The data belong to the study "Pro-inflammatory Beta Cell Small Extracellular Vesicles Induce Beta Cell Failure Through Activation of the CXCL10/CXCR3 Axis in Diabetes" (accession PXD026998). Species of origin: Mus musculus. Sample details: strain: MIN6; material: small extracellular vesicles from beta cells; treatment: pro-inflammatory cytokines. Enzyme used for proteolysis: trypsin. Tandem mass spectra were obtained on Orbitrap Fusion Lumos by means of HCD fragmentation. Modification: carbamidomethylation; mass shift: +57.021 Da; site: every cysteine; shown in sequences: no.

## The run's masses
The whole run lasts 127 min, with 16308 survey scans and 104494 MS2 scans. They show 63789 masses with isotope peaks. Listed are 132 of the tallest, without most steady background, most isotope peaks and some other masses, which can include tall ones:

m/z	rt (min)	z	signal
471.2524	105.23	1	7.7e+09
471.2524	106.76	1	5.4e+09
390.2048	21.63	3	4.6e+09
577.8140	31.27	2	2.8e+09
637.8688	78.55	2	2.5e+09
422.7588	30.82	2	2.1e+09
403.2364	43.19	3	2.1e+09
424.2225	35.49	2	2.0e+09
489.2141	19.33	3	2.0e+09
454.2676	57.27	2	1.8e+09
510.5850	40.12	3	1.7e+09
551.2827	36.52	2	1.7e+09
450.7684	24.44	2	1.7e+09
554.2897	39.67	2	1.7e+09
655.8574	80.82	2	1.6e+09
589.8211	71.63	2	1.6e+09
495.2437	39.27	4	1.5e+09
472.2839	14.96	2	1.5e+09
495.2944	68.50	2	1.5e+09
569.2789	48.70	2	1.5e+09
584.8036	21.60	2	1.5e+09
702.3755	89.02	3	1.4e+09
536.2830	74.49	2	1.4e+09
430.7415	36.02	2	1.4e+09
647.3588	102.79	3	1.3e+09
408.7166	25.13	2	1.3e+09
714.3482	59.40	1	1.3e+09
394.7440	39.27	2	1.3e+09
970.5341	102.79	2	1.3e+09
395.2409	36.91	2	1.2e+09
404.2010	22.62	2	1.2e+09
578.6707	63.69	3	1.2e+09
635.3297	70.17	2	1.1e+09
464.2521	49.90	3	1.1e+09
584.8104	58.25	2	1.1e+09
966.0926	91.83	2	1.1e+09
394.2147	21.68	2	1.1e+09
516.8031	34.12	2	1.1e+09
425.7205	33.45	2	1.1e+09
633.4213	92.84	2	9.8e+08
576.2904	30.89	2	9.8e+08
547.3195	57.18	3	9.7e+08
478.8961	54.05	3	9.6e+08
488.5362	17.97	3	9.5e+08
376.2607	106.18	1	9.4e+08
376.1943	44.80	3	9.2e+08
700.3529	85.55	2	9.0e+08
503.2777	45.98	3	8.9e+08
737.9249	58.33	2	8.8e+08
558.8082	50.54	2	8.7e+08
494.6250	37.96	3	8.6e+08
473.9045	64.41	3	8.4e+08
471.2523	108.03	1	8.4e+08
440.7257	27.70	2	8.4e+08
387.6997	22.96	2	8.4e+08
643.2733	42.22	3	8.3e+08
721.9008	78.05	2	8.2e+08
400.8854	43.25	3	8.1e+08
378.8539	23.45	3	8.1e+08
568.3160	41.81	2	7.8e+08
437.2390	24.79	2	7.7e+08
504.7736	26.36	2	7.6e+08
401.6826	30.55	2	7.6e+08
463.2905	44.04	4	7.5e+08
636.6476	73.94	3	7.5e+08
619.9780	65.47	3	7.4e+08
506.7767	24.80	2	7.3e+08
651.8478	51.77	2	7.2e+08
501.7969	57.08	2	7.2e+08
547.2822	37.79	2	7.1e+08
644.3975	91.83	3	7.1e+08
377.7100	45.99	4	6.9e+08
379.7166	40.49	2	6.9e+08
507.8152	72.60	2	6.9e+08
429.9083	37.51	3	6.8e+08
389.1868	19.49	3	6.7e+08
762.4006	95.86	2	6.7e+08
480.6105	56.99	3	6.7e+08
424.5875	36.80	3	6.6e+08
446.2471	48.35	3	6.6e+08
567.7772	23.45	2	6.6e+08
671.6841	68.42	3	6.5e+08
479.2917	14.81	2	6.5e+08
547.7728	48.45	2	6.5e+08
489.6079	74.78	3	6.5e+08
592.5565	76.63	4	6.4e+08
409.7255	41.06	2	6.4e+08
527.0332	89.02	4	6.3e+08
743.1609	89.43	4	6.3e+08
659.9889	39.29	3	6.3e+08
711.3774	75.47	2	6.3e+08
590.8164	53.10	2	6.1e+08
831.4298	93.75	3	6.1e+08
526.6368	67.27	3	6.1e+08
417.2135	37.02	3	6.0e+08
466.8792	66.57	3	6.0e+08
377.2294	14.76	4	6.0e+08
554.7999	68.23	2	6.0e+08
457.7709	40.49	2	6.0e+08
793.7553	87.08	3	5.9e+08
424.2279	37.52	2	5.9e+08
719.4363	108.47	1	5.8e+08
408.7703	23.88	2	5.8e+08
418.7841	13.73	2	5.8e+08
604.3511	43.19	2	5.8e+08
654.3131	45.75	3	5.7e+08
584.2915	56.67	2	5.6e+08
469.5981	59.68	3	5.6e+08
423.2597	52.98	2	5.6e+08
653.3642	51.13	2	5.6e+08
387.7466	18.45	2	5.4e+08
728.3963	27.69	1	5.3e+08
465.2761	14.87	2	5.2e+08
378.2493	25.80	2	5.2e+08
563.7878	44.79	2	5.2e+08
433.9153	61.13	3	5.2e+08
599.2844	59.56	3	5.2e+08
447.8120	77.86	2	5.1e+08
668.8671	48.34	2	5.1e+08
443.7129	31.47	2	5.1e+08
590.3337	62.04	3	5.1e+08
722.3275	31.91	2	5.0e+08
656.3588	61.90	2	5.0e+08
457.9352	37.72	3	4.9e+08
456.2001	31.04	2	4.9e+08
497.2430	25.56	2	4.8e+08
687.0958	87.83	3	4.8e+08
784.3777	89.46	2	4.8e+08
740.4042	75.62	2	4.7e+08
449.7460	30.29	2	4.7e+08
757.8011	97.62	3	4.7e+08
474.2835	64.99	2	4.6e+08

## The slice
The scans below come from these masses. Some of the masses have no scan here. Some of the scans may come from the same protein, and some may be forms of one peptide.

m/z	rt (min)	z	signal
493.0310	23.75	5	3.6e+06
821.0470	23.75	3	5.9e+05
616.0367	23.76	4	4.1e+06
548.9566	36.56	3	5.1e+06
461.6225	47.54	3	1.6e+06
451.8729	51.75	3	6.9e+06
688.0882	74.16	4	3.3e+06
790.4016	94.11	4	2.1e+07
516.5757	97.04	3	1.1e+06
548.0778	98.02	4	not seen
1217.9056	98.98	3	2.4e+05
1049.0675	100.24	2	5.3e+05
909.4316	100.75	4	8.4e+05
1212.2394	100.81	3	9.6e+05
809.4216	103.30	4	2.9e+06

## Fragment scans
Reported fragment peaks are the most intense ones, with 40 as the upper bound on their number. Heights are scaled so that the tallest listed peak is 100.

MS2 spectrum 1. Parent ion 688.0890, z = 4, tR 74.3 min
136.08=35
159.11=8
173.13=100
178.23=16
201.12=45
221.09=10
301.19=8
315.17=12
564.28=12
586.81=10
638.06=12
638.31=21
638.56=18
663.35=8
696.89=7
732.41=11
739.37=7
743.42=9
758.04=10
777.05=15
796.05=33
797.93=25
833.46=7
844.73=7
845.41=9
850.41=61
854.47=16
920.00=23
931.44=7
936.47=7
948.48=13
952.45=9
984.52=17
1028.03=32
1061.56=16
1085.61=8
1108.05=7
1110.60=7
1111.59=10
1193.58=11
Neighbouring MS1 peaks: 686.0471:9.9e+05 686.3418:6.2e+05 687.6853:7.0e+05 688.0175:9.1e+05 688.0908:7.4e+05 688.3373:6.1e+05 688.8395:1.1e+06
Marked peaks:
| m/z | ion |
|---|---|
| 136.08 | immonium Y |
| 173.13 | a2+ |
| 201.12 | b2+ |
| 221.09 | YG internal |
| 301.19 | y3+ |
| 638.06 | y24++++ |
| 638.31 | y24++++ 13C |
| 638.56 | y24++++ 13C2 |
| 696.89 | y13++ |
| 732.41 | y14++ |
| 743.42 | y7+ |
| 758.04 | y21+++ |
| 777.05 | y22+++ |
| 796.05 | y23+++ |
| 797.93 | y15++ |
| 850.41 | y24+++ |
| 854.47 | y16++ |
| 920.00 | y17++ |
| 984.52 | y18++ |
| 1028.03 | y19++ |
| 1085.61 | y10+ |
| 1108.05 | y20++ |
| 1193.58 | y23++ |
Assignment: TVYGGGCSEMLMAHAVTQLANRTPGK
Estimated confidence: confident
Source protein: T-complex protein 1 subunit beta (Cct2, P80314)

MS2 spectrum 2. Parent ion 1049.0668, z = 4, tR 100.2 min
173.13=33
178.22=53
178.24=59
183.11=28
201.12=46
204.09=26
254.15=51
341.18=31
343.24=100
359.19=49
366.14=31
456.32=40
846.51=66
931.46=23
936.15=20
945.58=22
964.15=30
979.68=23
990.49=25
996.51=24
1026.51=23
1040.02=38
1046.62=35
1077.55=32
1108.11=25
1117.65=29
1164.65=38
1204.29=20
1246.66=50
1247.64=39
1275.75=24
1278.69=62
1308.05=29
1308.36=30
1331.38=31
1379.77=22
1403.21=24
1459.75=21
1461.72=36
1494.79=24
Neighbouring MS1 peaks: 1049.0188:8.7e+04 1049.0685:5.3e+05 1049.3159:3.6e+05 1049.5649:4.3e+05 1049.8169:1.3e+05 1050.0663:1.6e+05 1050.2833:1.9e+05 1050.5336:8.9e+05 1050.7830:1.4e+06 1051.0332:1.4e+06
Marked peaks: nothing assigned
Assignment: none found

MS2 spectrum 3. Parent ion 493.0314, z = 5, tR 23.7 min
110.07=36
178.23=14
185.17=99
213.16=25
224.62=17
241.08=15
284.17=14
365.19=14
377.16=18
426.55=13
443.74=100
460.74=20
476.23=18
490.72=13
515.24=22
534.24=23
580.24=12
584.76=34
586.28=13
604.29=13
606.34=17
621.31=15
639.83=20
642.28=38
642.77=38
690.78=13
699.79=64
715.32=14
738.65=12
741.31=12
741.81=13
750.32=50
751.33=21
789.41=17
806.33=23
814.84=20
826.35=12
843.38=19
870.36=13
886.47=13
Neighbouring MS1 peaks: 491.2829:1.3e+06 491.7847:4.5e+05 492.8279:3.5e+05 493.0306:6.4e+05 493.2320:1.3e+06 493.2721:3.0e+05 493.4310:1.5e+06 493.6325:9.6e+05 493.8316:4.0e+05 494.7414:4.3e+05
Marked peaks:
| m/z | ion |
|---|---|
| 110.07 | immonium H |
| 185.17 | a2+ |
| 213.16 | b2+ |
| 284.17 | y2+ |
| 365.19 | GHAV internal |
| 490.72 | y8++ |
| 515.24 | y4+ |
| 534.24 | y9++ |
| 584.76 | y10++ |
| 586.28 | y5+ |
| 606.34 | b6+ |
| 642.28 | y11++ |
| 642.77 | y11++ 13C |
| 690.78 | y12-H2O++ |
| 699.79 | y12++ |
| 715.32 | y6+ |
| 741.31 | y13-H2O++ |
| 741.81 | y13-NH3++ |
| 750.32 | y13++ |
| 806.33 | y14-NH3++ |
| 814.84 | y14++ |
| 826.35 | y7-NH3+ |
| 843.38 | y7+ |
| 870.36 | y15-NH3++ |
Assignment: VLQGHAVQETDDTSHQEAACHK
Estimated confidence: confident

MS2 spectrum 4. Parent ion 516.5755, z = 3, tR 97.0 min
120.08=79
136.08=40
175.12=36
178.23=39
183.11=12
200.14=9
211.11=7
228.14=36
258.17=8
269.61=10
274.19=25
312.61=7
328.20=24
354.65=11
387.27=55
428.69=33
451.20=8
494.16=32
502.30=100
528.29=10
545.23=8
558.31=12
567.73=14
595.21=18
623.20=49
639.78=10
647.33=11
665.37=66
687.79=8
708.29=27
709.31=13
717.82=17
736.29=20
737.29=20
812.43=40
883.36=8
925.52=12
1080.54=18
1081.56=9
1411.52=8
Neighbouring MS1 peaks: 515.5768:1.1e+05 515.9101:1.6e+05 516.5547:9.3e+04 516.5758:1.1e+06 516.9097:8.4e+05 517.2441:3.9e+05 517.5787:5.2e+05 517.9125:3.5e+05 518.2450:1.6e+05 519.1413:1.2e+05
Marked peaks:
| m/z | ion |
|---|---|
| 120.08 | immonium F |
| 136.08 | immonium Y |
| 175.12 | y1+ |
| 200.14 | a2+ |
| 211.11 | b2-NH3+ |
| 228.14 | b2+ |
| 274.19 | y2+ |
| 387.27 | y3+ |
| 502.30 | y4+ |
| 545.23 | y8-H2O++ |
| 595.21 | a5+ |
| 623.20 | b5+ |
| 665.37 | y5+ |
| 708.29 | a6+ |
| 709.31 | y11-NH3++ |
| 717.82 | y11++ |
| 736.29 | b6+ |
| 812.43 | y6+ |
| 883.36 | b7+ |
| 925.52 | y7+ |
Assignment: INVNEIFYDLVR + an iron(III) ion in place of three protons (+52.911 Da) (site open)
Estimated confidence: fairly confident
Source protein: Ras-related protein Rap-1b (Rap1b, Q99JI6) (or a close relative)

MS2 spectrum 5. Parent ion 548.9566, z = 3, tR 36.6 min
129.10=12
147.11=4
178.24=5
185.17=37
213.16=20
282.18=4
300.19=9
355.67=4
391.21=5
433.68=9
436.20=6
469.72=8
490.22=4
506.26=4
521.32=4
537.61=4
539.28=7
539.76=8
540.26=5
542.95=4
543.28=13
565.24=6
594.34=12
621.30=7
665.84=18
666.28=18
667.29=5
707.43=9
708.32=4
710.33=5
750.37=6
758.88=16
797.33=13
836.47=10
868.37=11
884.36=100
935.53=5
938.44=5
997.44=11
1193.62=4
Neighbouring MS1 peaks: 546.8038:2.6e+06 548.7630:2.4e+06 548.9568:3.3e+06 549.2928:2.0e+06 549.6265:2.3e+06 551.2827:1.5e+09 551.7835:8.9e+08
Marked peaks:
| m/z | ion |
|---|---|
| 129.10 | y1-H2O+ |
| 147.11 | y1+ |
| 355.67 | b5++ |
| 469.72 | b7++ |
| 506.26 | y11+++ |
| 542.95 | precursor-H2O+++ |
| 543.28 | precursor-NH3+++ |
| 594.34 | y4+ |
| 665.84 | y10++ |
| 707.43 | y5+ |
| 710.33 | b5+ |
| 750.37 | y11-NH3++ |
| 758.88 | y11++ |
| 836.47 | y6+ |
| 935.53 | y7+ |
| 938.44 | b7+ |
| 1193.62 | y9+ |
Assignment: KWHEEVEIYRQK
Estimated confidence: confident

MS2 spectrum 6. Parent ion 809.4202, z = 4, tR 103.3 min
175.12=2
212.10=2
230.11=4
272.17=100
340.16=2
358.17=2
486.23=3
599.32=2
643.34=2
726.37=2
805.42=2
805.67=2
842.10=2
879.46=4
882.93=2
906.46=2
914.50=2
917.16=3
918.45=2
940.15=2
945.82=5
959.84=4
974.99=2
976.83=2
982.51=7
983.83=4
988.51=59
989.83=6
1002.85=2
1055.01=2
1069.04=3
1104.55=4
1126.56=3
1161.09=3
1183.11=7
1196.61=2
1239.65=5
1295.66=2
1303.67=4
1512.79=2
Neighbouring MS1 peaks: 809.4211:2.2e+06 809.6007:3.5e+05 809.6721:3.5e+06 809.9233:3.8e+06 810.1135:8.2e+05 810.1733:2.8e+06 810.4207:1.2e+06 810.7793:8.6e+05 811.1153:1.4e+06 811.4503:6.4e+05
Marked peaks:
| m/z | ion |
|---|---|
| 175.12 | y1+ |
| 212.10 | b3-H2O+ |
| 230.11 | b3+ |
| 272.17 | y2+ |
| 340.16 | b4-H2O+ |
| 358.17 | b4+ |
| 486.23 | b5+ |
| 599.32 | b6+ |
| 879.46 | y23+++ |
| 882.93 | b16++ |
| 914.50 | y8+ |
| 917.16 | y24+++ |
| 918.45 | b17++ |
| 959.84 | y25+++ |
| 974.99 | b18++ |
| 988.51 | b27+++ |
| 1055.01 | b19++ |
| 1104.55 | b20++ |
| 1161.09 | b21++ |
| 1196.61 | b22++ |
| 1512.79 | b14+ |
Assignment: GATQQILDEAERSLHDALCVLAQTVKDPR
Estimated confidence: confident
Source protein: T-complex protein 1 subunit beta (Cct2, P80314)

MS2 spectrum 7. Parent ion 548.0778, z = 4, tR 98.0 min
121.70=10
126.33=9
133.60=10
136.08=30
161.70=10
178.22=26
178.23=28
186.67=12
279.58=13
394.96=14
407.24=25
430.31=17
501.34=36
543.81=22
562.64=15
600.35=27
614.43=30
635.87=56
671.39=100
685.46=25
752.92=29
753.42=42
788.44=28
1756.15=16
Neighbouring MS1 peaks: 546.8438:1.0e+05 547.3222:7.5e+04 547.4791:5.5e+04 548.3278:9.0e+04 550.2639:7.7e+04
Marked peaks:
| m/z | ion |
|---|---|
| 136.08 | immonium Y |
| 430.31 | y4+ |
| 501.34 | y5+ |
| 543.81 | b9++ |
| 600.35 | b10++ |
| 614.43 | y6+ |
| 635.87 | b11++ |
| 671.39 | b12++ |
| 685.46 | y7+ |
| 752.92 | b13++ |
| 753.42 | b13++ 13C |
| 788.44 | b14++ |
Assignment: ELRRPYTVAIAAYALALLGK
Estimated confidence: fairly confident

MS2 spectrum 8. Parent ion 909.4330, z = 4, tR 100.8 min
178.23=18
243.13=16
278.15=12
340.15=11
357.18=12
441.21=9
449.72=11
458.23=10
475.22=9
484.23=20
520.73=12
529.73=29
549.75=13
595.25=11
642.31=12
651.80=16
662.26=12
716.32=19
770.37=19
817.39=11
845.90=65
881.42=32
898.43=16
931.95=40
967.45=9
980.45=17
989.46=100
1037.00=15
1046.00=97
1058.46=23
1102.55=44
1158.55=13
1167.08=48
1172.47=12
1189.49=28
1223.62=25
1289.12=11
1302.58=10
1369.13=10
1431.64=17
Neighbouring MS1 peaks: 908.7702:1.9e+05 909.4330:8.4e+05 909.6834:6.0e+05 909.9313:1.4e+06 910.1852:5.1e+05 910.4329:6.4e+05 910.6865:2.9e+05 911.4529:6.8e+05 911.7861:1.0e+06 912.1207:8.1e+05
Marked peaks:
| m/z | ion |
|---|---|
| 243.13 | LE internal |
| 278.15 | y2+ |
| 340.15 | b3-NH3+ |
| 357.18 | b3+ |
| 441.21 | y3+ |
| 642.31 | b6+ |
| 770.37 | b7+ |
| 817.39 | y13++ |
| 845.90 | y14++ |
| 881.42 | y15++ |
| 898.43 | b8+ |
| 931.95 | y16++ |
| 980.45 | y17-H2O++ |
| 989.46 | y17++ |
| 1037.00 | y18-H2O++ |
| 1046.00 | y18++ |
| 1058.46 | b9+ |
| 1102.55 | y19++ |
| 1158.55 | y20-NH3++ |
| 1167.08 | y20++ |
| 1172.47 | b10-NH3+ |
| 1189.49 | b10+ |
| 1223.62 | y21++ |
| 1289.12 | y22++ |
| 1302.58 | b11+ |
| 1369.13 | y23++ |
| 1431.64 | b12+ |
Assignment: QVEVDAQQCMLEILDTAGTEQFTAMRDLYMK
Estimated confidence: confident
Source protein: Ras-related protein Rap-1b (Rap1b, Q99JI6)

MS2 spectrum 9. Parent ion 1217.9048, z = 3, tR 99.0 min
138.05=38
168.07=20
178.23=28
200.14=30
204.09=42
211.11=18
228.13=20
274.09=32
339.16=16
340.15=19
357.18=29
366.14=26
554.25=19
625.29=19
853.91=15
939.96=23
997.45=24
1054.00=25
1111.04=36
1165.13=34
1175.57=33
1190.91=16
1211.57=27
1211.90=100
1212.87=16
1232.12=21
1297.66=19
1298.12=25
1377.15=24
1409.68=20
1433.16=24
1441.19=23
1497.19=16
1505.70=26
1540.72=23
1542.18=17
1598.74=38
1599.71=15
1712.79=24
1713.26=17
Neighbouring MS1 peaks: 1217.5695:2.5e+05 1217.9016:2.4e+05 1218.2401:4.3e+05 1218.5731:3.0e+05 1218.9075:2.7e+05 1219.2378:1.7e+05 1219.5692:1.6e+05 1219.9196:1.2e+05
Marked peaks:
| m/z | ion |
|---|---|
| 200.14 | a2+ |
| 211.11 | b2-NH3+ |
| 228.13 | b2+ |
| 339.16 | b3-H2O+ |
| 340.15 | b3-NH3+ |
| 357.18 | b3+ |
| 554.25 | b5-NH3+ |
| 625.29 | b6-NH3+ |
| 853.91 | y14++ |
| 939.96 | y16++ |
| 997.45 | y17++ |
| 1054.00 | y18++ |
| 1211.57 | precursor-H2O+++ |
| 1211.90 | precursor-NH3+++ |
| 1377.15 | y23++ |
| 1441.19 | y24++ |
| 1540.72 | y26++ |
Assignment: QVEVDAQQCMLEILDTAGTEQFTAMRDLYM[Oxidation]K as its M+1 isotope
Estimated confidence: tentative
Close rivals: QVEVDAQQCMLEILDTAGTEQFTAM[Oxidation]RDLYMK as its M+1 isotope, doubtful; QVEVDAQ[Deamidated]QCMLEILDTAGTEQFTAM[Oxidation]RDLYMK, doubtful
Source protein: Ras-related protein Rap-1b (Rap1b, Q99JI6)

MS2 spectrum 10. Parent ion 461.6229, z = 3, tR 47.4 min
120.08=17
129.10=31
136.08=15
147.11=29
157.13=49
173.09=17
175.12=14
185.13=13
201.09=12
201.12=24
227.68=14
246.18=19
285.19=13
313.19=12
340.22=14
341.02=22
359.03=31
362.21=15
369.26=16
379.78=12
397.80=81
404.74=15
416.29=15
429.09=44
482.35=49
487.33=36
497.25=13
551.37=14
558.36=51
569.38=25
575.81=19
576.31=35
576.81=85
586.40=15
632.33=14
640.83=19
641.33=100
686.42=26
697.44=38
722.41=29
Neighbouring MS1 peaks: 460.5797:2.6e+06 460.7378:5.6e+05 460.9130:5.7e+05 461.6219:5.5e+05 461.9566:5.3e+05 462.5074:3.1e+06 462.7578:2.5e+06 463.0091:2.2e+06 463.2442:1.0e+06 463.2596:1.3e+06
Marked peaks:
| m/z | ion |
|---|---|
| 129.10 | y1-H2O+ |
| 147.11 | y1+ |
| 246.18 | y2+ |
| 285.19 | b5++ |
| 313.19 | AAAV internal |
| 340.22 | b6-H2O++ |
| 369.26 | b3+ |
| 404.74 | b7-NH3++ |
| 416.29 | y4+ |
| 482.35 | b4+ |
| 487.33 | y5+ |
| 551.37 | b5-H2O+ |
| 558.36 | y6+ |
| 569.38 | b5+ |
| 686.42 | y7+ |
| 697.44 | b6+ |
Assignment: IRVLSQQAAAVVK
Estimated confidence: confident

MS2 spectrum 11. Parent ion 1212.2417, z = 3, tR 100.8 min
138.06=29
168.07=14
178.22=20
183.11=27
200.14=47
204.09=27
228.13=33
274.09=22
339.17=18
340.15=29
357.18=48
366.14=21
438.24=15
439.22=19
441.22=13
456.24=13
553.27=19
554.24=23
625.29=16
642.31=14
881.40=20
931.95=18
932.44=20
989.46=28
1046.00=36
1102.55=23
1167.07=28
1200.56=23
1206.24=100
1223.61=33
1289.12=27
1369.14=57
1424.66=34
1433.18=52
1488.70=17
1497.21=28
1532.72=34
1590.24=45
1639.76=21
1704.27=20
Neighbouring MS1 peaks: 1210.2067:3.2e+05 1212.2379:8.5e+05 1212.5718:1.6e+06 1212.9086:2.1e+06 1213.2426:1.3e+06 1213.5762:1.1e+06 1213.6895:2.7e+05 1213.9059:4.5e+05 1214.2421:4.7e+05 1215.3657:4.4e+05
The same neutral mass as scan 8, at another charge and at about the same time. The peaks in common include that scan's y16++, y17++, y18++, y19++, y20++, y21++, y22++ and y23++.
Marked peaks:
| m/z | ion |
|---|---|
| 200.14 | a2+ |
| 228.13 | b2+ |
| 339.17 | b3-H2O+ |
| 340.15 | b3-NH3+ |
| 357.18 | b3+ |
| 438.24 | b4-H2O+ |
| 439.22 | b4-NH3+ |
| 441.22 | y3+ |
| 456.24 | b4+ |
| 553.27 | b5-H2O+ |
| 625.29 | b6-NH3+ |
| 642.31 | b6+ |
| 931.95 | y16++ |
| 989.46 | y17++ |
| 1046.00 | y18++ |
| 1102.55 | y19++ |
| 1167.07 | y20++ |
| 1206.24 | precursor-H2O+++ |
| 1223.61 | y21++ |
| 1289.12 | y22++ |
| 1369.14 | y23++ |
| 1424.66 | y24-NH3++ |
| 1433.18 | y24++ |
| 1488.70 | y25-NH3++ |
| 1497.21 | y25++ |
| 1532.72 | y12+ |
| 1590.24 | y27++ |
| 1639.76 | y28++ |
| 1704.27 | y29++ |
Assignment: QVEVDAQQCMLEILDTAGTEQFTAMRDLYMK
Estimated confidence: confident
Source protein: Ras-related protein Rap-1b (Rap1b, Q99JI6)

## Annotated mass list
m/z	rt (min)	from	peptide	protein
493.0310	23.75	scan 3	VLQGHAVQETDDTSHQEAACHK	-
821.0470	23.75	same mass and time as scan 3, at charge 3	VLQGHAVQETDDTSHQEAACHK	-
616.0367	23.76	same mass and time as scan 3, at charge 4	VLQGHAVQETDDTSHQEAACHK	-
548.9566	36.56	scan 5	KWHEEVEIYRQK	-
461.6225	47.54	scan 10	IRVLSQQAAAVVK	-
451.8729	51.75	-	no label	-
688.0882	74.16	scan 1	TVYGGGCSEMLMAHAVTQLANRTPGK	Cct2
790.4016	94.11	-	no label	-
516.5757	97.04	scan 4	INVNEIFYDLVR and an iron(III) ion in place of three protons (+52.911 Da), position not fixed by the fragments	Rap1b (or a close relative)
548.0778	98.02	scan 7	ELRRPYTVAIAAYALALLGK	-
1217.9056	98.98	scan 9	QVEVDAQQCMLEILDTAGTEQFTAMRDLYM[Oxidation]K as its M+1 isotope (modification uncertain)	Rap1b
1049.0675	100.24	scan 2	no label	-
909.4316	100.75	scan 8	QVEVDAQQCMLEILDTAGTEQFTAMRDLYMK	Rap1b
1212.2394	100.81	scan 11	QVEVDAQQCMLEILDTAGTEQFTAMRDLYMK	Rap1b
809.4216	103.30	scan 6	GATQQILDEAERSLHDALCVLAQTVKDPR	Cct2

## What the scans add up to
- Scans 1 and 6: 2 peptides of T-complex protein 1 subunit beta (Cct2, P80314). These scans cover residues 377-431 of its 535 residues.
- Scans 4, 8, 9 and 11: 2 peptides of Ras-related protein Rap-1b (Rap1b, Q99JI6). These scans cover residues 43-73 and 152-163 of its 184 residues. 1 of the peptides could also come from a close relative.